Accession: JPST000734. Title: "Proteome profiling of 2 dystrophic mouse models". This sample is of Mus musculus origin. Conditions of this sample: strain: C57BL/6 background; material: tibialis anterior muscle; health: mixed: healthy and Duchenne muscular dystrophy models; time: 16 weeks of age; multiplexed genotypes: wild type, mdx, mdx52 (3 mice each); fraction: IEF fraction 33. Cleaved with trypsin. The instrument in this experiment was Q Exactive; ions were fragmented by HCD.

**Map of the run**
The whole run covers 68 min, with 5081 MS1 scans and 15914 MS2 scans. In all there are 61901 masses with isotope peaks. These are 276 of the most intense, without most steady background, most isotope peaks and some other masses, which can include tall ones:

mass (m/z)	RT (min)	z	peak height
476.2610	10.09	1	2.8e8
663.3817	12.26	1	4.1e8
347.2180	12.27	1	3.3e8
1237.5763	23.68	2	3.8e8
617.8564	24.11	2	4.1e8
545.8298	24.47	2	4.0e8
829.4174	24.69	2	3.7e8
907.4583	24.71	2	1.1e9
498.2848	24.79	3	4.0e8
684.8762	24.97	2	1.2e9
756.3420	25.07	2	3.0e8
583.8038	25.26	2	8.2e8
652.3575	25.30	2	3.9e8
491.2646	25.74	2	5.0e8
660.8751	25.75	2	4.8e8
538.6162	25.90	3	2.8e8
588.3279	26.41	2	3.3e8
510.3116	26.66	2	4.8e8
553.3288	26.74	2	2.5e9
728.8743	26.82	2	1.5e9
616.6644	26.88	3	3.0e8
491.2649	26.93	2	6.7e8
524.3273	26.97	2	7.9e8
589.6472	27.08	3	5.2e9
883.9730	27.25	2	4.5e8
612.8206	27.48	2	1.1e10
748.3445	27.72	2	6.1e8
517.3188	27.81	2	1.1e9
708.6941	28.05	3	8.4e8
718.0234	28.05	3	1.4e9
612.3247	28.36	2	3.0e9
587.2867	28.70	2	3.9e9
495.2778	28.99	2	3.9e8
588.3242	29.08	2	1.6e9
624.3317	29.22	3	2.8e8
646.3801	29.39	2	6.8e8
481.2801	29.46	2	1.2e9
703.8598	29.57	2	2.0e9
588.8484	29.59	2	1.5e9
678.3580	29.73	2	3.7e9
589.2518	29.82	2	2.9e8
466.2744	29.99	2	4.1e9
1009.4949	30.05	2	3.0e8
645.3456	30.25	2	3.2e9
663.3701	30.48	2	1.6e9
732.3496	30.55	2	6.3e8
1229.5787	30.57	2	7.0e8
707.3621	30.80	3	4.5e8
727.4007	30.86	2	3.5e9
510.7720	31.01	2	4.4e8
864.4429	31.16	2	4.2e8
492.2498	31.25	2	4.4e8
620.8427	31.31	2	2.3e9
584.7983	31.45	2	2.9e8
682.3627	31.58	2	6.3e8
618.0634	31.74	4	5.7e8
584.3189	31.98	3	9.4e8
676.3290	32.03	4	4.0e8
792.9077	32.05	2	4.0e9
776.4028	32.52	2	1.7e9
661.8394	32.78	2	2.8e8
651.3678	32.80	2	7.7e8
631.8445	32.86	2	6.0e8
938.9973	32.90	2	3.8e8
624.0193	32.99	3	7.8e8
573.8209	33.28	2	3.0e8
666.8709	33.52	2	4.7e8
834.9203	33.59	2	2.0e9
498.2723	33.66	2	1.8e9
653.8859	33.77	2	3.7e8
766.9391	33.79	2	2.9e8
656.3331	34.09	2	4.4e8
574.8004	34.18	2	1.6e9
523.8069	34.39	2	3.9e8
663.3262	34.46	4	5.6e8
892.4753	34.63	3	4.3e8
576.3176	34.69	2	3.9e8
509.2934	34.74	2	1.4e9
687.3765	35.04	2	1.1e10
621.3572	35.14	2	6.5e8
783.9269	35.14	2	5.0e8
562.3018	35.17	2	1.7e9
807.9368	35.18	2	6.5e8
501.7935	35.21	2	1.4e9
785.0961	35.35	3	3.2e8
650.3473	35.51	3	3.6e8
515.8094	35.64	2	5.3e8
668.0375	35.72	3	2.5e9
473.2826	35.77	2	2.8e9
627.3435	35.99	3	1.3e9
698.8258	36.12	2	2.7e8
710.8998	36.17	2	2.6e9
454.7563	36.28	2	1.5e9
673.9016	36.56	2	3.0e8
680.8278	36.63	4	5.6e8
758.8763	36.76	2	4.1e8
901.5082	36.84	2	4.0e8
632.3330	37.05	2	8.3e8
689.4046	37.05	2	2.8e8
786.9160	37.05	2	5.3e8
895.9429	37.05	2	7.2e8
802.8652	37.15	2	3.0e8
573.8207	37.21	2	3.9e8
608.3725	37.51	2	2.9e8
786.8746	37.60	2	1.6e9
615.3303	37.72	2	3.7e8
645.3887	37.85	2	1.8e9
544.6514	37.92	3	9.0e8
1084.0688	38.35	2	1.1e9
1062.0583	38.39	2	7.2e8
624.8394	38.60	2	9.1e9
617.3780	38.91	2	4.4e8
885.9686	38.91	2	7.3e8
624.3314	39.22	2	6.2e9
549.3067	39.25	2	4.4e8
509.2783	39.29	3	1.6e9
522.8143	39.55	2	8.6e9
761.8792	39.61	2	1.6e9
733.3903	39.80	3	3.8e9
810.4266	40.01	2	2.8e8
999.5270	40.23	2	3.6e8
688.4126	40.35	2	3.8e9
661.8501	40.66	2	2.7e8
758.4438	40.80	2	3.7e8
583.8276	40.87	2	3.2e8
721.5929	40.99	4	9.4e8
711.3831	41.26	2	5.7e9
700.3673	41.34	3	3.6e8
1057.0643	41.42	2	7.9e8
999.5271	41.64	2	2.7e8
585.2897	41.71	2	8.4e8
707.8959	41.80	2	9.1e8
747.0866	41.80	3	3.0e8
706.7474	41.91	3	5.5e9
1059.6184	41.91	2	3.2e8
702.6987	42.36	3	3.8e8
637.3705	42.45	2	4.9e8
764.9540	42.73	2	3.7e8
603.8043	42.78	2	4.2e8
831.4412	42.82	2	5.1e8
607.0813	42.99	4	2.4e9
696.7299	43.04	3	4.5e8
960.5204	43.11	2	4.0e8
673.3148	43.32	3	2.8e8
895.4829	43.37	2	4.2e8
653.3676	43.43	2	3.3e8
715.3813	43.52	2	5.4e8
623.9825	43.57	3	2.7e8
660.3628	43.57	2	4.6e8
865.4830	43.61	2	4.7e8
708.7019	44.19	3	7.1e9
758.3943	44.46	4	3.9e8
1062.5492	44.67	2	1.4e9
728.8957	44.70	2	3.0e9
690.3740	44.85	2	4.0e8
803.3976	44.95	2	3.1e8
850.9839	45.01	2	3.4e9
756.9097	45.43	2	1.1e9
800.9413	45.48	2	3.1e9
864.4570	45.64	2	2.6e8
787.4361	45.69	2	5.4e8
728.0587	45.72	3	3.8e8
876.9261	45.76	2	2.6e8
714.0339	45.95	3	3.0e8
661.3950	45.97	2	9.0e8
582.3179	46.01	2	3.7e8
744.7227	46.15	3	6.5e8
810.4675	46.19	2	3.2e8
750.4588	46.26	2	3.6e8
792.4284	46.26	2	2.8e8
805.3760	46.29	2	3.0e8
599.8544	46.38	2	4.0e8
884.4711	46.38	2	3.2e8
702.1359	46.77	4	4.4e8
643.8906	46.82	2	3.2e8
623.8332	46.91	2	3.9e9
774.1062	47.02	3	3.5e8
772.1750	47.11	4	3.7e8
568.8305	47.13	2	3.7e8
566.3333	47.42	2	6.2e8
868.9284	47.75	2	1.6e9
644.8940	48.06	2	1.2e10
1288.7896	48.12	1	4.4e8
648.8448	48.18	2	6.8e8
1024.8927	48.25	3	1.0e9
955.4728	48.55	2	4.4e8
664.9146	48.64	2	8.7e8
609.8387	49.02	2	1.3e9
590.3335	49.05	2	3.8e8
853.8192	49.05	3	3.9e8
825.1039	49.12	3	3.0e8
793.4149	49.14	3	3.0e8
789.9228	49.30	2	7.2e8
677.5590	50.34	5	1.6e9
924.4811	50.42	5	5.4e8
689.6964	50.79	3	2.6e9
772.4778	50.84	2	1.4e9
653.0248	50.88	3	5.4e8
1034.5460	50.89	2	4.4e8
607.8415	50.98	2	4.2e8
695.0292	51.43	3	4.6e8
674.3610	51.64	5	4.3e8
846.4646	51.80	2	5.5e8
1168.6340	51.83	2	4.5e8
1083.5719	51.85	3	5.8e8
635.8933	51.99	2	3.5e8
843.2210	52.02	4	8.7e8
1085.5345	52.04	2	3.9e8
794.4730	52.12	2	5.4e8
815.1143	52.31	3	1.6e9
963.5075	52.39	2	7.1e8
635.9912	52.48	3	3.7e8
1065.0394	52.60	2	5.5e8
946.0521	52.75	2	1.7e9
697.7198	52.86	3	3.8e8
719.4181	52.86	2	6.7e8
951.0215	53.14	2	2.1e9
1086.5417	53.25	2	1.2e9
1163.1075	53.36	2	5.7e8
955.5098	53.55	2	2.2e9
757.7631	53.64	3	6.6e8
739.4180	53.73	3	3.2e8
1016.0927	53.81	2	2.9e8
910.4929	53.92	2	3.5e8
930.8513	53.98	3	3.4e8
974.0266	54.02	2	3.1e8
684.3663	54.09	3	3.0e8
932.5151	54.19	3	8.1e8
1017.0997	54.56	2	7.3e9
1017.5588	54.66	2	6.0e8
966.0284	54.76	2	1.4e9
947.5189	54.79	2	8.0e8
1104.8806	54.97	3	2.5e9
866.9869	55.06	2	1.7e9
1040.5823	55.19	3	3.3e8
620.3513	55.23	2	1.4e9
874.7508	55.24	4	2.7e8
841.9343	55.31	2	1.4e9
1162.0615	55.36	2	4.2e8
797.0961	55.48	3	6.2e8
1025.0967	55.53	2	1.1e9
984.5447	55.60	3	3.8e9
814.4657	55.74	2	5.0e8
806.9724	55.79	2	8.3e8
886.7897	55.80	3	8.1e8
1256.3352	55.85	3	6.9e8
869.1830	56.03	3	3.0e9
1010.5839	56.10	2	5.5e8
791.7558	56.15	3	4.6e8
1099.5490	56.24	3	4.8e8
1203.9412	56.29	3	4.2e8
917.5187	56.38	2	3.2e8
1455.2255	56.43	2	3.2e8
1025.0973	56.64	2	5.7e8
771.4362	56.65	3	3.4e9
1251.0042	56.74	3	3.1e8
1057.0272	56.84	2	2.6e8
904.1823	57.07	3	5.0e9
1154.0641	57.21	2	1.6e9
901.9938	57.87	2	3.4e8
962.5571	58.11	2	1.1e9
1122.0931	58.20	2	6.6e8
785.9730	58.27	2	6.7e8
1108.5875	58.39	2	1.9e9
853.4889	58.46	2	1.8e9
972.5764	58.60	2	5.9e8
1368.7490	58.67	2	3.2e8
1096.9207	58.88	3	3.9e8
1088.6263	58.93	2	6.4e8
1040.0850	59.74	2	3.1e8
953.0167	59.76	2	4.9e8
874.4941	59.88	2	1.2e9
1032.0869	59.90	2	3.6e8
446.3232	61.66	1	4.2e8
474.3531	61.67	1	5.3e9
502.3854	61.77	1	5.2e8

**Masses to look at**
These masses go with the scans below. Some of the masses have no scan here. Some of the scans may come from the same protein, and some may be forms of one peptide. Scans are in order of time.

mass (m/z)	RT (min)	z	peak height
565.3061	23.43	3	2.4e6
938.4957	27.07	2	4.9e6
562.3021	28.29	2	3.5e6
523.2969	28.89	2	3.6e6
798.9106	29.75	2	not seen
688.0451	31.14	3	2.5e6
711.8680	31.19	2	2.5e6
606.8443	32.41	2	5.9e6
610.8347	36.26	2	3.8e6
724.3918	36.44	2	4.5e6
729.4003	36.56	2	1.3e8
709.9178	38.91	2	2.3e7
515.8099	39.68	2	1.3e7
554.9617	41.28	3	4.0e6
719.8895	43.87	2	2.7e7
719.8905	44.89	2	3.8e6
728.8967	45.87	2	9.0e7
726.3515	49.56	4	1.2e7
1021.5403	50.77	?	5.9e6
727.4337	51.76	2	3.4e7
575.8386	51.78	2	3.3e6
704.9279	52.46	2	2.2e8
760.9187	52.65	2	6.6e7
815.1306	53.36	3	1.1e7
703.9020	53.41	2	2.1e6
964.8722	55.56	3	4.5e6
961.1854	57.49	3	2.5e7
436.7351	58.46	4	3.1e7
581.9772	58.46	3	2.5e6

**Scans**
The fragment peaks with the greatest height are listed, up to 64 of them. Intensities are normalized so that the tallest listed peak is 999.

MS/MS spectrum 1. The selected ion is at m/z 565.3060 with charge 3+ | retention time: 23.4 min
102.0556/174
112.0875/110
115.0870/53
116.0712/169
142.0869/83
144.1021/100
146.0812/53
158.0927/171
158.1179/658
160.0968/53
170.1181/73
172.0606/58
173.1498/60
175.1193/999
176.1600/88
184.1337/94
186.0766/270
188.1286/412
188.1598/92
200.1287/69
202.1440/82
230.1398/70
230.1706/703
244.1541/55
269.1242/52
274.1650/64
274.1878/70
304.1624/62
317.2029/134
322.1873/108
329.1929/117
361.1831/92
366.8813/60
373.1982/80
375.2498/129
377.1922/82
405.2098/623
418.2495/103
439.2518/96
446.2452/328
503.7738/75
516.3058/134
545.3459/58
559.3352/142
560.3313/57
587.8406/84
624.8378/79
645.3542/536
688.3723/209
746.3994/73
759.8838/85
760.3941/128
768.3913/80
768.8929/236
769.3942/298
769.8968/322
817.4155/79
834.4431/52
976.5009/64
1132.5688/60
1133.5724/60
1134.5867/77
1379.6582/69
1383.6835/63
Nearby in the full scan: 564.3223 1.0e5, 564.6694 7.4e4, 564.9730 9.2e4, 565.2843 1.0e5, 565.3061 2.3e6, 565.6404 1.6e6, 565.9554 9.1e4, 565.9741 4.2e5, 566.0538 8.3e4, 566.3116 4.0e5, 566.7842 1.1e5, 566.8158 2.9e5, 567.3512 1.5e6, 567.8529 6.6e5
Best hit: [TMT6plex]-SELEEK[TMT6plex]DTER, 99%
Protein: Cytospin-A (Specc1l, Q2KN98)
Fragment ions: {"175.1193": "y1", "304.1624": "y2", "405.2098": "y3", "439.2518": "y5(2+)", "503.7738": "y6(2+)", "624.8378": "y8(2+)", "317.2029": "b1", "446.2452": "b2", "559.3352": "b3", "688.3723": "b4", "817.4155": "b5", "587.8406": "b6(2+)", "645.3542": "b7(2+)", "760.3941": "b9(2+)", "158.0927": "y1-NH3", "418.2495": "a2", "102.0556": "Imm-E", "112.0875": "Imm-R-NH3", "230.1706": "intact tag"}

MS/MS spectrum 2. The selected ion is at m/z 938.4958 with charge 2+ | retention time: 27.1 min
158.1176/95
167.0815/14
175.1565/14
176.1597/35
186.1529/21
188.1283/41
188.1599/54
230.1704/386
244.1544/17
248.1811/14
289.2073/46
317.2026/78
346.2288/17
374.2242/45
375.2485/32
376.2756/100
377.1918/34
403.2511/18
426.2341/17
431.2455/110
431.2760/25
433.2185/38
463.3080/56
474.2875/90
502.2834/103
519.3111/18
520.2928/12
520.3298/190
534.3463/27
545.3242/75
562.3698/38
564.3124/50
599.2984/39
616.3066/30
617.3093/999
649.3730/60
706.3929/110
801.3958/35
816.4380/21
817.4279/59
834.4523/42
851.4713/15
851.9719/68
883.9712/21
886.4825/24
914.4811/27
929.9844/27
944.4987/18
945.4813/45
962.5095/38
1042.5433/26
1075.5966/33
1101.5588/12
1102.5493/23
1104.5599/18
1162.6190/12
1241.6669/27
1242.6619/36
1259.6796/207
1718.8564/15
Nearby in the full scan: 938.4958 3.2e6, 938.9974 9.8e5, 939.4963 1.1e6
Best hit: [TMT6plex]-SGGADPSLQQGEGSK[TMT6plex], 99%
Protein: Signal recognition particle 19 kDa protein (Q8BZ07)
Fragment ions: {"376.2756": "y1", "463.3080": "y2", "520.3298": "y3", "649.3730": "y4", "706.3929": "y5", "834.4523": "y6", "962.5095": "y7", "1075.5966": "y8", "1162.6190": "y9", "1259.6796": "y10", "317.2026": "b1", "374.2242": "b2", "431.2455": "b3", "502.2834": "b4", "617.3093": "b5", "801.3958": "b7", "914.4811": "b8", "1042.5433": "b9", "816.4380": "y6-H2O", "817.4279": "y6-NH3", "944.4987": "y7-H2O", "945.4813": "y7-NH3", "1241.6669": "y10-H2O", "1242.6619": "y10-NH3", "599.2984": "b5-H2O", "289.2073": "a1", "346.2288": "a2", "403.2511": "a3", "474.2875": "a4", "886.4825": "a8", "929.9844": "p-NH3(2+)", "426.2341": "internal-PSLQ", "230.1704": "intact tag"}

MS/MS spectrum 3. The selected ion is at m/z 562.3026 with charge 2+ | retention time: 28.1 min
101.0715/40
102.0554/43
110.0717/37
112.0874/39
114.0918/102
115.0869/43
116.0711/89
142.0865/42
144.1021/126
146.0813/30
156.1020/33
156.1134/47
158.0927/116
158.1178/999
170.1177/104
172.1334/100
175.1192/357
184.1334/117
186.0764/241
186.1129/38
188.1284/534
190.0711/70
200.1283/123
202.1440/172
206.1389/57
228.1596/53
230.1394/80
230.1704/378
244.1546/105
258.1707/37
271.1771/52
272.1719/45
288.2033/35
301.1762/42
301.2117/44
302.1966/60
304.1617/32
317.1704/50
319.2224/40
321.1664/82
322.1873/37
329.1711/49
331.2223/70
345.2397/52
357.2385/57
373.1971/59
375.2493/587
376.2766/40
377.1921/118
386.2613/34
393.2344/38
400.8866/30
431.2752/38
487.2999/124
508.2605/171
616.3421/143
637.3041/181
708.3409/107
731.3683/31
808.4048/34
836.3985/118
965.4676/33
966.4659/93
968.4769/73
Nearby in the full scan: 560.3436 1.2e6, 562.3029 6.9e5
Best hit: [TMT6plex]-YDEAQLR, 98%
Protein: von Willebrand factor (Vwf, Q8CIZ8)
Fragment ions: {"175.1192": "y1", "288.2033": "y2", "487.2999": "y4", "244.1546": "y4(2+)", "616.3421": "y5", "731.3683": "y6", "393.2344": "b1", "508.2605": "b2", "637.3041": "b3", "708.3409": "b4", "836.3985": "b5", "158.0927": "y1-NH3", "271.1771": "y2-NH3", "808.4048": "a5", "101.0715": "Imm-Q", "102.0554": "Imm-E", "112.0874": "Imm-R-NH3", "230.1704": "intact tag"}

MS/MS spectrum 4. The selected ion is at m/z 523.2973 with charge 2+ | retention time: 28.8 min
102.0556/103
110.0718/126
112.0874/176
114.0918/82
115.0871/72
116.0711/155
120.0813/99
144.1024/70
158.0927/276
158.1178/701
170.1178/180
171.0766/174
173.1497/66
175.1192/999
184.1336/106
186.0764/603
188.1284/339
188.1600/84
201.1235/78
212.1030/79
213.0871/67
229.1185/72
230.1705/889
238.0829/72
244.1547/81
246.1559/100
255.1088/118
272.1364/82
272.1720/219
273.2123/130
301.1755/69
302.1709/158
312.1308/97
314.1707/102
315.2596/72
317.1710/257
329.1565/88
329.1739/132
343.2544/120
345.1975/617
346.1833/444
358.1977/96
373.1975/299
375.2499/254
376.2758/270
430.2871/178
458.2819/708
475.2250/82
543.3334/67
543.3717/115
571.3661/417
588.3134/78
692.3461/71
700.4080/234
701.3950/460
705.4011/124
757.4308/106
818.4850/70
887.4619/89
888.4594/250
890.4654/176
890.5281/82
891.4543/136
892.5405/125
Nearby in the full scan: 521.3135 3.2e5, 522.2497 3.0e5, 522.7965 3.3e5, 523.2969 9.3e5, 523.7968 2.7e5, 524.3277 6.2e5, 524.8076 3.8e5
Best hit: [TMT6plex]-DLIEGNR, 99%
Protein: Thioredoxin reductase 3 (Txnrd3, Q99MD6)
Fragment ions: {"175.1192": "y1", "346.1833": "y3", "475.2250": "y4", "588.3134": "y5", "701.3950": "y6", "345.1975": "b1", "458.2819": "b2", "571.3661": "b3", "700.4080": "b4", "757.4308": "b5", "158.0927": "y1-NH3", "272.1364": "y2-NH3", "329.1565": "y3-NH3", "430.2871": "a2", "543.3717": "a3", "102.0556": "Imm-E", "112.0874": "Imm-R-NH3", "230.1705": "intact tag"}

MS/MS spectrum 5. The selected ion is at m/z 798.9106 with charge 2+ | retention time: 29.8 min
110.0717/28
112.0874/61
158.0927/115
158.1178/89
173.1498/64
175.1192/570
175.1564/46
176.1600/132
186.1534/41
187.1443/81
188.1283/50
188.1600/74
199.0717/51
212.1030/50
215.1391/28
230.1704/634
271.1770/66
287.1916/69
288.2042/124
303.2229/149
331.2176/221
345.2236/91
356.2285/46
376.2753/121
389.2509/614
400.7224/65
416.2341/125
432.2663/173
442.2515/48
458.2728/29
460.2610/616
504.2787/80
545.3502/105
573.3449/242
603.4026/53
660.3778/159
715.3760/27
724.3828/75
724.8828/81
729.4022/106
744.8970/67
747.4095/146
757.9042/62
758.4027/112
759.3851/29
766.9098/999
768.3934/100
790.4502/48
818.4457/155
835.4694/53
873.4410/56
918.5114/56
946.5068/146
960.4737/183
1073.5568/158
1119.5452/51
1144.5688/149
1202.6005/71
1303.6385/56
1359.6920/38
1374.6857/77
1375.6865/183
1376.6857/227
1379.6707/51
Best hit: [TMT6plex]-TEISSAQM[Oxidation]DTIR, 99%
Protein: SH2 domain-containing protein 4A (Sh2d4a, Q9D7V1)
Fragment ions: {"175.1192": "y1", "288.2042": "y2", "389.2509": "y3", "504.2787": "y4", "331.2176": "b1", "460.2610": "b2", "573.3449": "b3", "660.3778": "b4", "747.4095": "b5", "818.4457": "b6", "946.5068": "b7", "158.0927": "y1-NH3", "271.1770": "y2-NH3", "715.3760": "y6-CH4SO", "873.4410": "y8-CH4SO", "960.4737": "y9-CH4SO", "1073.5568": "y10-CH4SO", "1119.5452": "y10-H2O", "1202.6005": "y11-CH4SO", "442.2515": "b2-H2O", "729.4022": "b5-H2O", "1144.5688": "b9-CH4SO", "303.2229": "a1", "432.2663": "a2", "545.3502": "a3", "790.4502": "a6", "918.5114": "a7", "766.9098": "p-CH4SO(2+)", "187.1443": "internal-TI-CO", "215.1391": "internal-TI", "112.0874": "Imm-R-NH3", "230.1704": "intact tag"}

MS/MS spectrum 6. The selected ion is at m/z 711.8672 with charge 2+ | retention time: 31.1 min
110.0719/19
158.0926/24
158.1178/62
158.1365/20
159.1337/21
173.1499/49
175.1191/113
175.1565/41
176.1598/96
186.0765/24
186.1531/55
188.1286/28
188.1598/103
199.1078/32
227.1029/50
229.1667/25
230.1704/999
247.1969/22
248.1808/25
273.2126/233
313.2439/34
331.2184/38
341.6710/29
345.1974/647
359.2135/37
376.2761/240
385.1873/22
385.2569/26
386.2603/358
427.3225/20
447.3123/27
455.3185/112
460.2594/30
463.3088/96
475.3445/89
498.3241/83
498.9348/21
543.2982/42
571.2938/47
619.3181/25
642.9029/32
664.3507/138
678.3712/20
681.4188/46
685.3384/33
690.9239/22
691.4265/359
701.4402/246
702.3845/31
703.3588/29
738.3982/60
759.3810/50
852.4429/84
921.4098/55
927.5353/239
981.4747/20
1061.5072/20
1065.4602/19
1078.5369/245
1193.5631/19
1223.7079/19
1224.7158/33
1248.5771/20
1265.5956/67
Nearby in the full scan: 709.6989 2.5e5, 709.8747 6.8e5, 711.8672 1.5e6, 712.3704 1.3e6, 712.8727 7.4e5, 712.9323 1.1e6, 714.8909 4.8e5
Best hit: [TMT6plex]-DPENGW[Dioxidation]SK[TMT6plex], 90%
Protein: Kelch-like protein 31 (Klhl31, Q8BWA5)
Fragment ions: {"376.2761": "y1", "463.3088": "y2", "738.3982": "y4", "852.4429": "y5", "1078.5369": "y7", "345.1974": "b1", "571.2938": "b3", "685.3384": "b4", "664.3507": "y3-NH3", "1061.5072": "y7-NH3", "543.2982": "a3", "703.3588": "p-NH3(2+)", "230.1704": "intact tag"}

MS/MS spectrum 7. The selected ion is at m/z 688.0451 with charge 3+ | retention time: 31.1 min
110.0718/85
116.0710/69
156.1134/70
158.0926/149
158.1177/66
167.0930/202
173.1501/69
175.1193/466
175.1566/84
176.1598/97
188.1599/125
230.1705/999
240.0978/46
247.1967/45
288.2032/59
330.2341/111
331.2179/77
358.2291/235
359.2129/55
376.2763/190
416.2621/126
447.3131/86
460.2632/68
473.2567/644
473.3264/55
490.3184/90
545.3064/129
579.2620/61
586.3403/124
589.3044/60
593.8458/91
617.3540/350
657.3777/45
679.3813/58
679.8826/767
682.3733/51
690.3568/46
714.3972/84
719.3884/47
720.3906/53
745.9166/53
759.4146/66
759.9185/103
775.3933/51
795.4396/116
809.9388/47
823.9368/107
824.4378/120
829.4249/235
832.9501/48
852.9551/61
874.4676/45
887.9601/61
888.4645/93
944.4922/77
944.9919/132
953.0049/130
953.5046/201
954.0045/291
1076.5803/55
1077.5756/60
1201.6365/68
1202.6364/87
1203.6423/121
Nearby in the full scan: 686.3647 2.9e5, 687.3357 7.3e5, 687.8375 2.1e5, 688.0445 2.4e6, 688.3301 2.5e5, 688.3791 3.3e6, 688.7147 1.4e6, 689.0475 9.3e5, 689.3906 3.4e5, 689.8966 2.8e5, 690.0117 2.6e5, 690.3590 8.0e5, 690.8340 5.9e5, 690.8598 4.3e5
Best hit: [TMT6plex]-QDLQDK[TMT6plex]TTEEQLR, 99%
Protein: Nucleoprotein TPR (Tpr, F6ZDS4)
Fragment ions: {"175.1193": "y1", "288.2032": "y2", "416.2621": "y3", "545.3064": "y4", "775.3933": "y6", "617.3540": "y8(2+)", "795.4396": "y11(2+)", "852.9551": "y12(2+)", "358.2291": "b1", "473.2567": "b2", "586.3403": "b3", "714.3972": "b4", "829.4249": "b5", "593.8458": "b6(2+)", "759.4146": "b9(2+)", "823.9368": "b10(2+)", "887.9601": "b11(2+)", "158.0926": "y1-NH3", "330.2341": "a1", "682.3733": "p-NH3(3+)", "230.1705": "intact tag", "759.9185": "b9(2+)+i", "824.4378": "b10(2+)+i", "888.4645": "b11(2+)+i"}

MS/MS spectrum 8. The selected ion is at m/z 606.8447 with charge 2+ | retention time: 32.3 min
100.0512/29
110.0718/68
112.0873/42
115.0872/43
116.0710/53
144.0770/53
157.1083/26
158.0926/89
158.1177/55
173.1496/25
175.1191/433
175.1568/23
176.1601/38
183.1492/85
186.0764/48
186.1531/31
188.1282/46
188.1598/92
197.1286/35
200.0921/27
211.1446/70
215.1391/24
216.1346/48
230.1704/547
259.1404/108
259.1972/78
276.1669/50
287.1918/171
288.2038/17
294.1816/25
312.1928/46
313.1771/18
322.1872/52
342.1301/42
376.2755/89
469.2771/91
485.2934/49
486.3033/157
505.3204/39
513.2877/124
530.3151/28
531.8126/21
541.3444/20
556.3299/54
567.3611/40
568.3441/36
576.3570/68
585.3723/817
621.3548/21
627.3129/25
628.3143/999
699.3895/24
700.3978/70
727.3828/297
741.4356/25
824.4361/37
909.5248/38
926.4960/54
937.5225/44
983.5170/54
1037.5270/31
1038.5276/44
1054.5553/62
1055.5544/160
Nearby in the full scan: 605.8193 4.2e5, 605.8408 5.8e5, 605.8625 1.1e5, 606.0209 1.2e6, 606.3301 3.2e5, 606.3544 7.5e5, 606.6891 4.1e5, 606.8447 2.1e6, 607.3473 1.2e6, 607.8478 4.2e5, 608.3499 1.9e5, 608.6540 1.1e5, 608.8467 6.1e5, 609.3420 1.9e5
Best hit: [TMT6plex]-GPEDVPITR, 99%
Protein: Friend virus susceptibility protein 1 (Fv1, P70213)
Fragment ions: {"175.1191": "y1", "276.1669": "y2", "486.3033": "y4", "585.3723": "y5", "700.3978": "y6", "926.4960": "y8", "287.1918": "b1", "513.2877": "b3", "628.3143": "b4", "727.3828": "b5", "824.4361": "b6", "937.5225": "b7", "157.1083": "y1-H2O", "158.0926": "y1-NH3", "259.1404": "y2-NH3", "469.2771": "y4-NH3", "567.3611": "y5-H2O", "568.3441": "y5-NH3", "259.1972": "a1", "485.2934": "a3", "699.3895": "a5", "909.5248": "a7", "183.1492": "internal-PI-CO", "197.1286": "internal-VP", "211.1446": "internal-PI", "215.1391": "internal-IT", "294.1816": "internal-PIT-H2O", "312.1928": "internal-PIT", "342.1301": "internal-PED", "112.0873": "Imm-R-NH3", "230.1704": "intact tag"}

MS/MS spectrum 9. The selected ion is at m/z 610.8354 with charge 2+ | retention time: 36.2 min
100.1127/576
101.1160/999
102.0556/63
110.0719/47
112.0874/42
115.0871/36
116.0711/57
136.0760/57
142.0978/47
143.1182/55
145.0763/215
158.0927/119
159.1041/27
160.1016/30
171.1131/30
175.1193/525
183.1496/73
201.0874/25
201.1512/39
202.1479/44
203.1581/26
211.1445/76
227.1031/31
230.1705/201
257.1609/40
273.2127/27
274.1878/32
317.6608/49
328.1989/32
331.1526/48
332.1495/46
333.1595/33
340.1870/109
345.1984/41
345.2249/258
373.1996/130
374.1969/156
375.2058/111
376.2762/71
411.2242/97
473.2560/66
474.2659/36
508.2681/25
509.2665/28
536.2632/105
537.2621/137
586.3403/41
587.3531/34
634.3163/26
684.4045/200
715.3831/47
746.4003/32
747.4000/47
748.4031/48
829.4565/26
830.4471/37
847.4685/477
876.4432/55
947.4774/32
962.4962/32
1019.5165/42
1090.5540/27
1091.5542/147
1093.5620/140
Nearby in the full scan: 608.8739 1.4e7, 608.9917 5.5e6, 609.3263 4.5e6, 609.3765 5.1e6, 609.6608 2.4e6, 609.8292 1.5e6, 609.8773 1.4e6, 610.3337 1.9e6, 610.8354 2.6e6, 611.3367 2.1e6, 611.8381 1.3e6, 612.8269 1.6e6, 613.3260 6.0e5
Best hit: [TMT6plex]-DQLETQTR with an M+1 precursor, 90%
Protein: Myocilin (Myoc, O70624)
Fragment ions: {"175.1193": "y1", "634.3163": "y5", "317.6608": "y5(2+)", "747.4000": "y6", "345.1984": "b1", "473.2560": "b2", "586.3403": "b3", "715.3831": "b4", "158.0927": "y1-NH3", "102.0556": "Imm-E", "112.0874": "Imm-R-NH3", "230.1705": "intact tag", "748.4031": "y6+i"}

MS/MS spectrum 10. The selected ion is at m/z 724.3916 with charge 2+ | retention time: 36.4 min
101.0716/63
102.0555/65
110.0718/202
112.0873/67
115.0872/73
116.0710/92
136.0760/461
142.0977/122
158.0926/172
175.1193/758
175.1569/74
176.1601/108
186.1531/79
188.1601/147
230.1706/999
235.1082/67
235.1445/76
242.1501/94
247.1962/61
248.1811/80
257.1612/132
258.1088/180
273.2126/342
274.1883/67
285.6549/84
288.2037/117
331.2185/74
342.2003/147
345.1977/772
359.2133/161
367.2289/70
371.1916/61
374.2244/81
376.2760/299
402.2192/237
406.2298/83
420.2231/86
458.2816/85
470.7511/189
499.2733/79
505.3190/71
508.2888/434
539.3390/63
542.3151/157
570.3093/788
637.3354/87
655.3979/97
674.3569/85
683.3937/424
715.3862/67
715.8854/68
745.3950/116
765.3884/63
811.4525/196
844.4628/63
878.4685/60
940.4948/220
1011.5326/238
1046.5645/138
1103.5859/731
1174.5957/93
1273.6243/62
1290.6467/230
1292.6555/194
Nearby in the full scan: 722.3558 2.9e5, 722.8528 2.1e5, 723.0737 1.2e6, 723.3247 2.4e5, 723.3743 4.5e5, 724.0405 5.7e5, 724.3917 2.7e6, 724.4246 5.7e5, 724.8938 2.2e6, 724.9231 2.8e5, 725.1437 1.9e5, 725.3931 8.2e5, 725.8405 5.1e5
Best hit: [TMT6plex]-N[Deamidated]GPALQEAYVR, 99%
Protein: Drebrin-like protein (Dbnl, Q62418)
Fragment ions: {"175.1193": "y1", "274.1883": "y2", "508.2888": "y4", "637.3354": "y5", "765.3884": "y6", "878.4685": "y7", "1046.5645": "y9", "1103.5859": "y10", "345.1977": "b1", "402.2192": "b2", "499.2733": "b3", "570.3093": "b4", "683.3937": "b5", "811.4525": "b6", "940.4948": "b7", "1011.5326": "b8", "1174.5957": "b9", "158.0926": "y1-NH3", "257.1612": "y2-NH3", "420.2231": "y3-NH3", "374.2244": "a2", "542.3151": "a4", "655.3979": "a5", "715.3862": "p-H2O(2+)", "715.8854": "p-NH3(2+)", "235.1082": "internal-AY", "242.1501": "internal-LQ", "258.1088": "internal-QE", "371.1916": "internal-LQE", "101.0716": "Imm-Q", "102.0555": "Imm-E", "112.0873": "Imm-R-NH3", "136.0760": "Imm-Y", "230.1706": "intact tag"}

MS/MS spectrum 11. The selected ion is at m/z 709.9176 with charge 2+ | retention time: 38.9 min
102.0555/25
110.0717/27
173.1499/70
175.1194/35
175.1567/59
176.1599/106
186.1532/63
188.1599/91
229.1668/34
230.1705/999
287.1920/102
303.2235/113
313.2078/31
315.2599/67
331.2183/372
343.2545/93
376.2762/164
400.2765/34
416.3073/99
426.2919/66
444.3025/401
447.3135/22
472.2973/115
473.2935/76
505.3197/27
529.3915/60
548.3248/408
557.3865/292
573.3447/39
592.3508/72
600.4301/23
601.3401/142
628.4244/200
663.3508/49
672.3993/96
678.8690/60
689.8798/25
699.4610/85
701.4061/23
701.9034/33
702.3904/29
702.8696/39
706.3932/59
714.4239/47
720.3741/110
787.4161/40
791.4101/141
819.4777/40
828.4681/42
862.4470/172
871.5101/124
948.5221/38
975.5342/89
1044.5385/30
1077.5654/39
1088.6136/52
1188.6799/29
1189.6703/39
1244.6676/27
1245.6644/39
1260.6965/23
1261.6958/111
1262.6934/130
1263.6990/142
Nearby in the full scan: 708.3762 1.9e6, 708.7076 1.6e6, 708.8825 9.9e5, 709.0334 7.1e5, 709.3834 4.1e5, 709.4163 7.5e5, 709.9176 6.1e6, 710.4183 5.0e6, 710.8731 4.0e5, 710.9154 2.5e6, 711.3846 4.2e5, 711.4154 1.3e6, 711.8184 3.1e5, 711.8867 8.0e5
Best hit: [TMT6plex]-TLLAAGDK[TMT6plex]DG, 99%
Protein: Parvalbumin alpha (Pvalb, P32848)
Fragment ions: {"548.3248": "y3", "663.3508": "y4", "720.3741": "y5", "791.4101": "y6", "862.4470": "y7", "975.5342": "y8", "1088.6136": "y9", "331.2183": "b1", "444.3025": "b2", "557.3865": "b3", "628.4244": "b4", "699.4610": "b5", "871.5101": "b7", "672.3993": "b9(2+)", "426.2919": "b2-H2O", "303.2235": "a1", "416.3073": "a2", "529.3915": "a3", "600.4301": "a4", "701.4061": "p-NH3(2+)", "473.2935": "internal-DK[TMT6plex]", "230.1705": "intact tag", "701.9034": "p-NH3(2+)+i"}

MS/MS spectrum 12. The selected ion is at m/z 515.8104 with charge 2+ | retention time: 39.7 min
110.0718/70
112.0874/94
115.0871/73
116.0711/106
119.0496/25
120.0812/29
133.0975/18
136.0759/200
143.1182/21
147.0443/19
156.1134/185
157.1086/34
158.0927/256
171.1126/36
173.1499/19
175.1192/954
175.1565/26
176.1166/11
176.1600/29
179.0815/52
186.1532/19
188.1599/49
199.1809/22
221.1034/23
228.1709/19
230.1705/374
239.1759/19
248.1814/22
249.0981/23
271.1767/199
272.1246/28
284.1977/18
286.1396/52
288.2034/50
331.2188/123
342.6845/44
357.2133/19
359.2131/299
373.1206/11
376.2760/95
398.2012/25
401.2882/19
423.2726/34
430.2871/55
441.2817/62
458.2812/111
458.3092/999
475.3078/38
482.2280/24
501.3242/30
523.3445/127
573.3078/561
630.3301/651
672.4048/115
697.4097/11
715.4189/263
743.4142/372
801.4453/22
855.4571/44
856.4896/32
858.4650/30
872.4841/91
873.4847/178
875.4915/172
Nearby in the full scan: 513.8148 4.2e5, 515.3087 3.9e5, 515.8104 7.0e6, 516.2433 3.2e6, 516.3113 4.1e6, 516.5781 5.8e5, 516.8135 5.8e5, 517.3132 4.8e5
Best hit: [TMT6plex]-EVDGLLR, 98%
Protein: Actin-related protein 2/3 complex subunit 5-like protein (Arpc5l, Q9D898) (or a close relative)
Fragment ions: {"175.1192": "y1", "288.2034": "y2", "401.2882": "y3", "458.3092": "y4", "672.4048": "y6", "359.2131": "b1", "458.2812": "b2", "573.3078": "b3", "630.3301": "b4", "743.4142": "b5", "157.1086": "y1-H2O", "158.0927": "y1-NH3", "271.1767": "y2-NH3", "441.2817": "y4-NH3", "331.2188": "a1", "430.2871": "a2", "715.4189": "a5", "143.1182": "internal-GL-CO", "171.1126": "internal-GL", "272.1246": "internal-VDG", "284.1977": "internal-GLL", "286.1396": "internal-DGL", "112.0874": "Imm-R-NH3", "230.1705": "intact tag"}

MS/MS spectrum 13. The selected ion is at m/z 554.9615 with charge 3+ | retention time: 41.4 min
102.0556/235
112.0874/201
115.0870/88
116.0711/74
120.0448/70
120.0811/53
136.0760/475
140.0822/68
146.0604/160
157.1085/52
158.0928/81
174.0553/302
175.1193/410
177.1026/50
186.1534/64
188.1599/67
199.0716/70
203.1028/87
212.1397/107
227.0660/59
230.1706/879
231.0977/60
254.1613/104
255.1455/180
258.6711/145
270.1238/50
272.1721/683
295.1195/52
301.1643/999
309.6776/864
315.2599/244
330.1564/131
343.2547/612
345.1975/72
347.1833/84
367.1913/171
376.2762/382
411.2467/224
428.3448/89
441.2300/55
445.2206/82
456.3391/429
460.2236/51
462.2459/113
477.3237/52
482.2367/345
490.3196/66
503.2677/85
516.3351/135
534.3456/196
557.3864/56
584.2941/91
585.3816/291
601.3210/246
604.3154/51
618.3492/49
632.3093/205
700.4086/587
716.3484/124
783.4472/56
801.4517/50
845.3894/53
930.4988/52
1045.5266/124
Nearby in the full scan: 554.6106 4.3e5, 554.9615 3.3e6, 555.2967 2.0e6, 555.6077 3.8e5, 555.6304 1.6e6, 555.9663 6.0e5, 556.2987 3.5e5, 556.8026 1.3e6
Best hit: [TMT6plex]-LIEDTEDW[Trp->Kynurenin]RPR, 90%
Protein: PDZ and LIM domain protein 5 (Pdlim5, Q8CI51)
Fragment ions: {"175.1193": "y1", "272.1721": "y2", "618.3492": "y4", "309.6776": "y4(2+)", "367.1913": "y5(2+)", "482.2367": "y7(2+)", "343.2547": "b1", "456.3391": "b2", "585.3816": "b3", "700.4086": "b4", "801.4517": "b5", "930.4988": "b6", "1045.5266": "b7", "157.1085": "y1-H2O", "158.0928": "y1-NH3", "254.1613": "y2-H2O", "255.1455": "y2-NH3", "411.2467": "y3-NH3", "601.3210": "y4-NH3", "301.1643": "y4-NH3(2+)", "716.3484": "y5-NH3", "845.3894": "y6-NH3", "783.4472": "b5-H2O", "315.2599": "a1", "428.3448": "a2", "557.3864": "a3", "203.1028": "internal-TE-CO", "231.0977": "internal-TE", "347.1833": "internal-W[Trp->Kynurenin]R", "102.0556": "Imm-E", "112.0874": "Imm-R-NH3", "230.1706": "intact tag"}

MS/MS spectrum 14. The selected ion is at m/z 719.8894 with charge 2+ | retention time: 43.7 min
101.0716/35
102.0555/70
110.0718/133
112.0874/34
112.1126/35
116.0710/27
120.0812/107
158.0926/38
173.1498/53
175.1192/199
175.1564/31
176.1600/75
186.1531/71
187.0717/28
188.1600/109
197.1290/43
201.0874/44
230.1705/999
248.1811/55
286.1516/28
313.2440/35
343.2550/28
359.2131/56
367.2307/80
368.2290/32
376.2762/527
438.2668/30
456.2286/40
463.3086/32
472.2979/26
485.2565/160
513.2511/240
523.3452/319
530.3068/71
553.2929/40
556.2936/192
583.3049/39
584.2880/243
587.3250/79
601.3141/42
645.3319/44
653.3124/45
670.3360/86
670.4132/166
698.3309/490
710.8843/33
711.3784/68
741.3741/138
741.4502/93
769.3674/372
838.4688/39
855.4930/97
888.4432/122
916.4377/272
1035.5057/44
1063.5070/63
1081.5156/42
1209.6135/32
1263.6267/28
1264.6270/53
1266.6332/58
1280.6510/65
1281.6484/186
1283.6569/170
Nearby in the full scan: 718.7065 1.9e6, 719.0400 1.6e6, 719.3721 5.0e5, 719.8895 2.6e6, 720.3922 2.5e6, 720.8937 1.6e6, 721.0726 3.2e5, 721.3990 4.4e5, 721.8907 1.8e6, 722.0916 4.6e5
Best hit: [TMT6plex]-D[Dehydrated]EGANAFFK[TMT6plex], 80%; or [TMT6plex]-DE[Dehydrated]GANAFFK[TMT6plex], 10%
Protein: ADP/ATP translocase 1 (Slc25a4, P48962)
Fragment ions, assuming the first: {"376.2762": "y1", "523.3452": "y2", "670.4132": "y3", "741.4502": "y4", "855.4930": "y5", "456.2286": "b2", "513.2511": "b3", "584.2880": "b4", "698.3309": "b5", "769.3674": "b6", "916.4377": "b7", "1063.5070": "b8", "838.4688": "y5-NH3", "485.2565": "a3", "556.2936": "a4", "670.3360": "a5", "741.3741": "a6", "888.4432": "a7", "1035.5057": "a8", "710.8843": "p-H2O(2+)", "711.3784": "p-NH3(2+)", "187.0717": "internal-EG", "102.0555": "Imm-E", "120.0812": "Imm-F", "230.1705": "intact tag"}

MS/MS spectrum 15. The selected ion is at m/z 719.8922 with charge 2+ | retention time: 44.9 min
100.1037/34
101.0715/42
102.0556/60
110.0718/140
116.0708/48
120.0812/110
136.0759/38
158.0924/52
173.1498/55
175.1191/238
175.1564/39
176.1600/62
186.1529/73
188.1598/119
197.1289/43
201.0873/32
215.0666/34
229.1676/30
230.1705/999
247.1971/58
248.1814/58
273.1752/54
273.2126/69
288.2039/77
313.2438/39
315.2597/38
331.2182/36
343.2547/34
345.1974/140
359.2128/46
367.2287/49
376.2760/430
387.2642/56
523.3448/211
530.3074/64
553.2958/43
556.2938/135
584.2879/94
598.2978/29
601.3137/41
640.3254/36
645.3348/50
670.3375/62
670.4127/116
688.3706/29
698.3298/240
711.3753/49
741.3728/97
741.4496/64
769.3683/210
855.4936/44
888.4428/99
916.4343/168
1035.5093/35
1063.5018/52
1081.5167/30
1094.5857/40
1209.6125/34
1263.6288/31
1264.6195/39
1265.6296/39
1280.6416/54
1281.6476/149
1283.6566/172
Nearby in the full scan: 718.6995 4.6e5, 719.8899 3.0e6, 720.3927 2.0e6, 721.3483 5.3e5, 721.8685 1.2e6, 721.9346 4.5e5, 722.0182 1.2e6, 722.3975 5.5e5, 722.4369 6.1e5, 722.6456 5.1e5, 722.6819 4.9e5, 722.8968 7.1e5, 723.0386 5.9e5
Best hit: [TMT6plex]-DE[Dehydrated]GANAFFK[TMT6plex], 85%
Protein: ADP/ATP translocase 1 (Slc25a4, P48962)
Fragment ions: {"376.2760": "y1", "523.3448": "y2", "670.4127": "y3", "741.4496": "y4", "855.4936": "y5", "1094.5857": "y8", "345.1974": "b1", "584.2879": "b4", "698.3298": "b5", "769.3683": "b6", "916.4343": "b7", "1063.5018": "b8", "556.2938": "a4", "670.3375": "a5", "741.3728": "a6", "888.4428": "a7", "1035.5093": "a8", "711.3753": "p-NH3(2+)", "120.0812": "Imm-F", "230.1705": "intact tag"}

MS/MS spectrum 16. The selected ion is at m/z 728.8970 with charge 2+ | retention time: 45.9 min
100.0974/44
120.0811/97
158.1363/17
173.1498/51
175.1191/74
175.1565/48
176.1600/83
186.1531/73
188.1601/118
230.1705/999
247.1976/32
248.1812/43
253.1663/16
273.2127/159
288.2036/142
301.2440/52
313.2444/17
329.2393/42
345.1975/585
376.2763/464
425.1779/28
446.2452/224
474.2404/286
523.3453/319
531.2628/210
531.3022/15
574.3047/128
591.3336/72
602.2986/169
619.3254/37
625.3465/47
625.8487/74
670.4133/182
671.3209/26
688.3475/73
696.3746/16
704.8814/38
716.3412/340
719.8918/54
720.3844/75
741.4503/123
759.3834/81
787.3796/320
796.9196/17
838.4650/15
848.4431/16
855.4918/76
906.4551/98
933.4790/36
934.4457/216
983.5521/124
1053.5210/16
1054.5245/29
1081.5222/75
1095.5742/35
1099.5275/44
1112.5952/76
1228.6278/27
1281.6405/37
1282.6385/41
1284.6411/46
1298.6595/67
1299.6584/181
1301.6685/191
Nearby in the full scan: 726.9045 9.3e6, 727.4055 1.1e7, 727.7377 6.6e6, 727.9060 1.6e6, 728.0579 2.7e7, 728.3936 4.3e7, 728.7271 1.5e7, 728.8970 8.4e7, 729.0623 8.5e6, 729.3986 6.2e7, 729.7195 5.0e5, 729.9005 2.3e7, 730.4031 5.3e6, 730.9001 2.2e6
Relative to scan 15, the neutral mass is about 18.01 Da heavier. Recurring here: that scan's b1, y1, y2, y3, y4 and y5. Shifted by that mass: scan 15's b4 to 602.2986, b5 to 716.3412, b6 to 787.3796, b7 to 934.4457, b8 to 1081.5222.
Best hit: [TMT6plex]-DEGANAFFK[TMT6plex], 99%
Protein: ADP/ATP translocase 1 (Slc25a4, P48962)
Fragment ions: {"376.2763": "y1", "523.3453": "y2", "670.4133": "y3", "741.4503": "y4", "855.4918": "y5", "983.5521": "y7", "1112.5952": "y8", "345.1975": "b1", "474.2404": "b2", "531.2628": "b3", "602.2986": "b4", "716.3412": "b5", "787.3796": "b6", "934.4457": "b7", "1081.5222": "b8", "838.4650": "y5-NH3", "1095.5742": "y8-NH3", "446.2452": "a2", "574.3047": "a4", "688.3475": "a5", "759.3834": "a6", "906.4551": "a7", "1053.5210": "a8", "719.8918": "p-H2O(2+)", "720.3844": "p-NH3(2+)", "120.0811": "Imm-F", "230.1705": "intact tag"}

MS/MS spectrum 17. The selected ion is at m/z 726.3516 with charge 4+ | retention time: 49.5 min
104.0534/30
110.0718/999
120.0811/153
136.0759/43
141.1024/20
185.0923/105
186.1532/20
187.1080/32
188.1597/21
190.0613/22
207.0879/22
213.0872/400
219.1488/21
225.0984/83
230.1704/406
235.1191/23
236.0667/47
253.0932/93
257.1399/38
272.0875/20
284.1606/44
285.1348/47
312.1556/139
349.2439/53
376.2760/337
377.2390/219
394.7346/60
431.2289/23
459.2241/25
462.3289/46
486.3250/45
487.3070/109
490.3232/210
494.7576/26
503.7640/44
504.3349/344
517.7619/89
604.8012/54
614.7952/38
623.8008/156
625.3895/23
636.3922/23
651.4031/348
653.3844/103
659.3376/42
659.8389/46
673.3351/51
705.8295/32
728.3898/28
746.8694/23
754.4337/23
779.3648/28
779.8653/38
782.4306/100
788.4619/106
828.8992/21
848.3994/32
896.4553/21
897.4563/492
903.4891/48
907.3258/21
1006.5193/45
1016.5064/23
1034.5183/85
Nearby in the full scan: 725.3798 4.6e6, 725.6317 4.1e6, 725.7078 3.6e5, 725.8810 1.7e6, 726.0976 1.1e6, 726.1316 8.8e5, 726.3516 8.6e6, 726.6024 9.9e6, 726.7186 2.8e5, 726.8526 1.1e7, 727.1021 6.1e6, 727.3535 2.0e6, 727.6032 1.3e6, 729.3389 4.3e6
Best hit: [TMT6plex]-FIYEN[Deamidated]HPDVFSDSSMDHFQK[TMT6plex], 98%
Protein: Myozenin-1 (Myoz1, Q9JK37)
Fragment ions: {"376.2760": "y1", "504.3349": "y2", "651.4031": "y3", "788.4619": "y4", "394.7346": "y4(2+)", "903.4891": "y5", "604.8012": "y8(2+)", "705.8295": "y10(2+)", "779.3648": "y11(2+)", "828.8992": "y12(2+)", "377.2390": "b1", "490.3232": "b2", "653.3844": "b3", "782.4306": "b4", "897.4563": "b5", "1034.5183": "b6", "517.7619": "b6(2+)", "623.8008": "b8(2+)", "673.3351": "b9(2+)", "746.8694": "b10(2+)", "486.3250": "y2-H2O", "487.3070": "y2-NH3", "1016.5064": "b6-H2O", "614.7952": "b8-H2O(2+)", "349.2439": "a1", "462.3289": "a2", "625.3895": "a3", "754.4337": "a4", "1006.5193": "a6", "185.0923": "internal-PD-CO", "213.0872": "internal-PD", "225.0984": "internal-N[Deamidated]H-CO", "235.1191": "internal-HP", "253.0932": "internal-N[Deamidated]H", "257.1399": "internal-HF-CO", "285.1348": "internal-HF", "312.1556": "internal-PDV", "459.2241": "internal-PDVF", "104.0534": "Imm-M", "110.0718": "Imm-H", "120.0811": "Imm-F", "136.0759": "Imm-Y", "230.1704": "intact tag", "779.8653": "y11(2+)+i"}

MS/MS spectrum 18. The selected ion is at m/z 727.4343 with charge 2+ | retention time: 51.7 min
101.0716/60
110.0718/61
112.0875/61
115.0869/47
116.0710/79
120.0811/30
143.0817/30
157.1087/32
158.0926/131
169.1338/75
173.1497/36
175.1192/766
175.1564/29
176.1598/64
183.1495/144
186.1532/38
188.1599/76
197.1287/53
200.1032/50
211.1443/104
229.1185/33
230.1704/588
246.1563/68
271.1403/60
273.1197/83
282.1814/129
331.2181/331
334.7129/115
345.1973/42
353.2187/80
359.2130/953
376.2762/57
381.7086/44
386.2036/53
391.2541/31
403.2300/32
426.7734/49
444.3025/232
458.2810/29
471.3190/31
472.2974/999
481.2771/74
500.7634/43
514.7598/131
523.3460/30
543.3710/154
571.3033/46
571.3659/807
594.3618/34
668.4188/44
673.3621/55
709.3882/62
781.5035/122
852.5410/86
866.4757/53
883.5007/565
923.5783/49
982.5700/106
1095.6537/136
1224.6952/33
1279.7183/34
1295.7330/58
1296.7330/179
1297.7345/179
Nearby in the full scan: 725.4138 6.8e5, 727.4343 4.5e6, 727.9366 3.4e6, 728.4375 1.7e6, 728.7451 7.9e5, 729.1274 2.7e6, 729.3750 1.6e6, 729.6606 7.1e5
Best hit: [TMT6plex]-ELVPIAAQLDR, 99%
Protein: Short-chain specific acyl-CoA dehydrogenase, mitochondrial (Acads, Q07417)
Fragment ions: {"175.1192": "y1", "403.2300": "y3", "673.3621": "y6", "883.5007": "y8", "982.5700": "y9", "1095.6537": "y10", "359.2130": "b1", "472.2974": "b2", "571.3659": "b3", "668.4188": "b4", "781.5035": "b5", "852.5410": "b6", "923.5783": "b7", "157.1087": "y1-H2O", "158.0926": "y1-NH3", "273.1197": "y2-NH3", "386.2036": "y3-NH3", "866.4757": "y8-NH3", "331.2181": "a1", "444.3025": "a2", "543.3710": "a3", "115.0869": "internal-AA-CO", "143.0817": "internal-AA", "169.1338": "internal-VP-CO", "183.1495": "internal-PI-CO", "197.1287": "internal-VP", "200.1032": "internal-AQ", "211.1443": "internal-PI", "229.1185": "internal-LD", "271.1403": "internal-AAQ", "282.1814": "internal-PIA", "353.2187": "internal-PIAA", "481.2771": "internal-PIAAQ", "594.3618": "internal-PIAAQL", "101.0716": "Imm-Q", "112.0875": "Imm-R-NH3", "230.1704": "intact tag"}

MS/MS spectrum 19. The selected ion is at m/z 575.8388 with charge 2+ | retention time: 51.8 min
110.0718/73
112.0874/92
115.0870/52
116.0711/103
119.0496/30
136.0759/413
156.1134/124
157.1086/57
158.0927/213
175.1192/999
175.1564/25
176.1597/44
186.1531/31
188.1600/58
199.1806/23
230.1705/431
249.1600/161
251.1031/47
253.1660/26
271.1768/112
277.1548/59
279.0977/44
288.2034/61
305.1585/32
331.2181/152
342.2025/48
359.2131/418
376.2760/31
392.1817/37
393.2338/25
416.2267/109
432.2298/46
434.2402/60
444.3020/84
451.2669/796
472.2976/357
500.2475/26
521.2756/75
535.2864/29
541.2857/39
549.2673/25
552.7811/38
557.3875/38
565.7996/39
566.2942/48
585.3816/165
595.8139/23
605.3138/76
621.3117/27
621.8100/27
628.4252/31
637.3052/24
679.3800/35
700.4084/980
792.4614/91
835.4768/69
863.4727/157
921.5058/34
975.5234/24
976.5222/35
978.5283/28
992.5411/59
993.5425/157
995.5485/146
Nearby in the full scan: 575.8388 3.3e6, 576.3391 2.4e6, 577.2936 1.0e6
Best hit: [TMT6plex]-ELIDYLR, 99%
Protein: Serine palmitoyltransferase 2 (Sptlc2, P97363)
Fragment ions: {"175.1192": "y1", "288.2034": "y2", "451.2669": "y3", "566.2942": "y4", "679.3800": "y5", "792.4614": "y6", "359.2131": "b1", "472.2976": "b2", "585.3816": "b3", "700.4084": "b4", "863.4727": "b5", "157.1086": "y1-H2O", "158.0927": "y1-NH3", "271.1768": "y2-NH3", "434.2402": "y3-NH3", "549.2673": "y4-NH3", "331.2181": "a1", "444.3020": "a2", "557.3875": "a3", "835.4768": "a5", "249.1600": "internal-YL-CO", "251.1031": "internal-DY-CO", "277.1548": "internal-YL", "279.0977": "internal-DY", "342.2025": "internal-LID", "392.1817": "internal-IDY", "112.0874": "Imm-R-NH3", "136.0759": "Imm-Y", "230.1705": "intact tag"}

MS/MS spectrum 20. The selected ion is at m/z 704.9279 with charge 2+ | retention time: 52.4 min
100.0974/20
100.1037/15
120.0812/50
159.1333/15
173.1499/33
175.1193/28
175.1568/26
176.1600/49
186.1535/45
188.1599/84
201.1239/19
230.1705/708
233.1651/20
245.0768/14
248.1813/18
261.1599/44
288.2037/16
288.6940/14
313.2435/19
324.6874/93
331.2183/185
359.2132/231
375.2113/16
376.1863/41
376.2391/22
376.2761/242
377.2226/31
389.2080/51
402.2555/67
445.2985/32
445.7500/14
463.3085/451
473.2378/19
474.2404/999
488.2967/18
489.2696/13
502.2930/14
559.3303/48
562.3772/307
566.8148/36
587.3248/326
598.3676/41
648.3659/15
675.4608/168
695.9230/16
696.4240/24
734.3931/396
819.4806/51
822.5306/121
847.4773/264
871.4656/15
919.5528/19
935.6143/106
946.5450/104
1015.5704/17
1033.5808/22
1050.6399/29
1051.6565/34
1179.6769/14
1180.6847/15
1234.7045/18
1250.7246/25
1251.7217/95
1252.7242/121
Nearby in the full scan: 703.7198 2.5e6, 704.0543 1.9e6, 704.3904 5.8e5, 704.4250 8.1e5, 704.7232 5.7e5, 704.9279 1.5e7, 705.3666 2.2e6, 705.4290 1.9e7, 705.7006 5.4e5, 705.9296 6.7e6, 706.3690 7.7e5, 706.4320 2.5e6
Best hit: [TMT6plex]-EDLFIVSK[TMT6plex], 99%
Protein: Aldo-keto reductase family 1 member B7 (Akr1b7, P21300) (or a close relative)
Fragment ions: {"376.2761": "y1", "463.3085": "y2", "562.3772": "y3", "675.4608": "y4", "822.5306": "y5", "935.6143": "y6", "1050.6399": "y7", "359.2132": "b1", "474.2404": "b2", "587.3248": "b3", "734.3931": "b4", "847.4773": "b5", "946.5450": "b6", "1033.5808": "b7", "445.2985": "y2-H2O", "1015.5704": "b7-H2O", "331.2183": "a1", "559.3303": "a3", "819.4806": "a5", "695.9230": "p-H2O(2+)", "233.1651": "internal-LF-CO", "261.1599": "internal-LF", "376.1863": "internal-DLF", "489.2696": "internal-DLFI", "120.0812": "Imm-F", "230.1705": "intact tag", "696.4240": "p-H2O(2+)+i"}

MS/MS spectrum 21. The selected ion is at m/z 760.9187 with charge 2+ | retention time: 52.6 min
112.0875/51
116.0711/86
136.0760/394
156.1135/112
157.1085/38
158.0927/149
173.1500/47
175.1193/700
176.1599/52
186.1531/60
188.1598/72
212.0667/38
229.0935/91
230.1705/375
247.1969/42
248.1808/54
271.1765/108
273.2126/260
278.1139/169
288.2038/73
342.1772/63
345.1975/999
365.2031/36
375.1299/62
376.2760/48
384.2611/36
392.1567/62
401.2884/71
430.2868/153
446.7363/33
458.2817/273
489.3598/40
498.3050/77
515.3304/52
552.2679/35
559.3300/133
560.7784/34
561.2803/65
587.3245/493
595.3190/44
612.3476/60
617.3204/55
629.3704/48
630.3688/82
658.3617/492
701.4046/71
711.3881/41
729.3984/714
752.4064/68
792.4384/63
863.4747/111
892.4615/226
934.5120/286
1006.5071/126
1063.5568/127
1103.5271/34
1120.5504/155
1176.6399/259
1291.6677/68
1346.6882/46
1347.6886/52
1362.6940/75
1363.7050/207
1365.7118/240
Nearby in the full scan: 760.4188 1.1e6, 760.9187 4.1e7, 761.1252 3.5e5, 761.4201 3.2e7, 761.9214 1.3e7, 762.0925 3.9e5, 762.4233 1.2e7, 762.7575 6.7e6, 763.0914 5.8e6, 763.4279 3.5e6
Best hit: [TMT6plex]-DLEAAYNNLLR, 99%
Protein: Myocilin (Myoc, O70624)
Fragment ions: {"175.1193": "y1", "288.2038": "y2", "401.2884": "y3", "515.3304": "y4", "629.3704": "y5", "792.4384": "y6", "863.4747": "y7", "934.5120": "y8", "1063.5568": "y9", "1176.6399": "y10", "345.1975": "b1", "458.2817": "b2", "587.3245": "b3", "658.3617": "b4", "729.3984": "b5", "892.4615": "b6", "1006.5071": "b7", "1120.5504": "b8", "157.1085": "y1-H2O", "158.0927": "y1-NH3", "271.1765": "y2-NH3", "384.2611": "y3-NH3", "498.3050": "y4-NH3", "612.3476": "y5-NH3", "711.3881": "b5-H2O", "1103.5271": "b8-NH3", "430.2868": "a2", "559.3300": "a3", "630.3688": "a4", "701.4046": "a5", "752.4064": "p-NH3(2+)", "229.0935": "internal-NN", "278.1139": "internal-YN", "342.1772": "internal-NNL", "392.1567": "internal-YNN", "112.0875": "Imm-R-NH3", "136.0760": "Imm-Y", "230.1705": "intact tag"}

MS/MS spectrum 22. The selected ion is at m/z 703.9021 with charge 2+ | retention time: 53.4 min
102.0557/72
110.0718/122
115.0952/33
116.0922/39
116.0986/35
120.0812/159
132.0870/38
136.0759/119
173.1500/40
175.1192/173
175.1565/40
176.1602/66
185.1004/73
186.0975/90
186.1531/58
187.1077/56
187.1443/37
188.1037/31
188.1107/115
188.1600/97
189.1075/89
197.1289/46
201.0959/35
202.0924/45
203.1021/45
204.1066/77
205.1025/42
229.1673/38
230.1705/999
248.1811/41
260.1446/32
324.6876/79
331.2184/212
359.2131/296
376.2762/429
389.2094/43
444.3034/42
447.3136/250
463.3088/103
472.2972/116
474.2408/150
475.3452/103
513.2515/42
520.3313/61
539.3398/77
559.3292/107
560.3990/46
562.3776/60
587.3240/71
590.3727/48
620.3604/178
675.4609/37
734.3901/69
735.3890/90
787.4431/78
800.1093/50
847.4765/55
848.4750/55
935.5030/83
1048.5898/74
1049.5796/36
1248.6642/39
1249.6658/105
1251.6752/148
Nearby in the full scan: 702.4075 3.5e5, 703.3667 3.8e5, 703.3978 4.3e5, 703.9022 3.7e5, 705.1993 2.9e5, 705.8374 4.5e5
Best hit: [TMT6plex]-ELSLDD[Dehydrated]FK[TMT6plex], 90%
Protein: Thioredoxin-dependent peroxide reductase, mitochondrial (Prdx3, P20108)
Fragment ions: {"376.2762": "y1", "620.3604": "y3", "735.3890": "y4", "848.4750": "y5", "935.5030": "y6", "1048.5898": "y7", "359.2131": "b1", "472.2972": "b2", "559.3292": "b3", "787.4431": "b5", "331.2184": "a1", "444.3034": "a2", "102.0557": "Imm-E", "120.0812": "Imm-F", "230.1705": "intact tag"}

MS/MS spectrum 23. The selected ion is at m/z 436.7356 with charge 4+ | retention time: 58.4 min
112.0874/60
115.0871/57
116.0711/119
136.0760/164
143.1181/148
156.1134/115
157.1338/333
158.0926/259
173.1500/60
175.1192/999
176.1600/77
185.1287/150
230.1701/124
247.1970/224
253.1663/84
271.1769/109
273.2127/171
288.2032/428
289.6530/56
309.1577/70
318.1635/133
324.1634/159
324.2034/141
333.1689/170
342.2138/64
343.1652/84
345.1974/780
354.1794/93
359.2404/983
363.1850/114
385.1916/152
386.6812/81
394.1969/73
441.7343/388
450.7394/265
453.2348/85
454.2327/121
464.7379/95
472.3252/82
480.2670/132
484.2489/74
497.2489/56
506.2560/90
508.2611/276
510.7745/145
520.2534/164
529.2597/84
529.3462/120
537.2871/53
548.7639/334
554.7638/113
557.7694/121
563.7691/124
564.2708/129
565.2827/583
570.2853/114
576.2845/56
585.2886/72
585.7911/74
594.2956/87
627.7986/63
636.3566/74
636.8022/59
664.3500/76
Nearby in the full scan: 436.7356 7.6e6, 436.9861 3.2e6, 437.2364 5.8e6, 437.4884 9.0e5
Best hit: [TMT6plex]-DYGVLLESAGIALR with a calcium ion in place of two protons (+37.947 Da) (unlocalised), 90%
Protein: Thioredoxin-dependent peroxide reductase, mitochondrial (Prdx3, P20108)
Fragment ions: {"175.1192": "y1", "288.2032": "y2", "359.2404": "y3", "472.3252": "y4", "529.3462": "y5", "484.2489": "y9(2+)", "345.1974": "b1", "508.2611": "b2", "565.2827": "b3", "664.3500": "b4", "158.0926": "y1-NH3", "271.1769": "y2-NH3", "342.2138": "y3-NH3", "480.2670": "a2", "537.2871": "a3", "636.3566": "a4", "157.1338": "internal-IA-CO", "185.1287": "internal-IA", "112.0874": "Imm-R-NH3", "136.0760": "Imm-Y", "230.1701": "intact tag"}

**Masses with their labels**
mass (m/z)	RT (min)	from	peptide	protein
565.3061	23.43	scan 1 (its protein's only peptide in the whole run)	[TMT6plex]-SELEEK[TMT6plex]DTER	Specc1l (rests on one peptide)
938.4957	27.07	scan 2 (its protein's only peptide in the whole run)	[TMT6plex]-SGGADPSLQQGEGSK[TMT6plex]	Signal recognition particle 19 kDa protein (Q8BZ07) (rests on one peptide)
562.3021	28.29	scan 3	[TMT6plex]-YDEAQLR	Vwf
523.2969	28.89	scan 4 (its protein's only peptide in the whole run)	[TMT6plex]-DLIEGNR	Txnrd3 (rests on one peptide)
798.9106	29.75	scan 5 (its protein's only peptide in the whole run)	[TMT6plex]-TEISSAQM[Oxidation]DTIR	Sh2d4a (rests on one peptide)
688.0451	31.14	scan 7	[TMT6plex]-QDLQDK[TMT6plex]TTEEQLR	Tpr
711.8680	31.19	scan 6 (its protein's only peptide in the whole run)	[TMT6plex]-DPENGW[Dioxidation]SK[TMT6plex]	Klhl31 (rests on one peptide)
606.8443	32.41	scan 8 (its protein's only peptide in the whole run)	[TMT6plex]-GPEDVPITR	Fv1 (rests on one peptide)
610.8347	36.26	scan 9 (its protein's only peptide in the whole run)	[TMT6plex]-DQLETQTR with an M+1 precursor	Myoc (rests on one peptide)
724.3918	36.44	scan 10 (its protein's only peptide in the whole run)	[TMT6plex]-N[Deamidated]GPALQEAYVR	Dbnl (rests on one peptide)
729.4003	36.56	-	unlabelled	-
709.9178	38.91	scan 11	[TMT6plex]-TLLAAGDK[TMT6plex]DG	Pvalb
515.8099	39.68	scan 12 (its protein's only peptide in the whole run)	[TMT6plex]-EVDGLLR	Arpc5l (or a close relative) (rests on one peptide)
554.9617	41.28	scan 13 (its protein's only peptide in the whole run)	[TMT6plex]-LIEDTEDW[Trp->Kynurenin]RPR	Pdlim5 (rests on one peptide)
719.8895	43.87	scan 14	[TMT6plex]-D[Dehydrated]EGANAFFK[TMT6plex] (site uncertain)	Slc25a4
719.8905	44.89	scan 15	[TMT6plex]-DE[Dehydrated]GANAFFK[TMT6plex]	Slc25a4
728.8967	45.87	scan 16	[TMT6plex]-DEGANAFFK[TMT6plex]	Slc25a4
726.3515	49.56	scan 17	[TMT6plex]-FIYEN[Deamidated]HPDVFSDSSMDHFQK[TMT6plex]	Myoz1
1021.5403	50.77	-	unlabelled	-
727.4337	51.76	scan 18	[TMT6plex]-ELVPIAAQLDR	Acads
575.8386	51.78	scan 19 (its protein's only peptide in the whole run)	[TMT6plex]-ELIDYLR	Sptlc2 (rests on one peptide)
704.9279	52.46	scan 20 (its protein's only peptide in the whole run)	[TMT6plex]-EDLFIVSK[TMT6plex]	Akr1b7 (or a close relative) (rests on one peptide)
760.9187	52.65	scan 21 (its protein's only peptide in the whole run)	[TMT6plex]-DLEAAYNNLLR	Myoc (rests on one peptide)
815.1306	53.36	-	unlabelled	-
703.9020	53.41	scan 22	[TMT6plex]-ELSLDD[Dehydrated]FK[TMT6plex]	Prdx3
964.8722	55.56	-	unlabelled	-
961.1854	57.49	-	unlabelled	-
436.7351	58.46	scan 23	[TMT6plex]-DYGVLLESAGIALR, carrying a calcium ion in place of two protons (+37.947 Da) at an undetermined site	Prdx3
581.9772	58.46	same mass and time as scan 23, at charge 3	[TMT6plex]-DYGVLLESAGIALR, carrying a calcium ion in place of two protons (+37.947 Da) at an undetermined site	Prdx3

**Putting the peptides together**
- Scans 9 and 21: 2 peptides of Myocilin (Myoc, O70624). These scans cover residues 115-133 of its 490 residues.
- Scans 22 and 23: 2 peptides of Thioredoxin-dependent peroxide reductase, mitochondrial (Prdx3, P20108). These scans cover residues 85-92 and 172-185 of its 257 residues.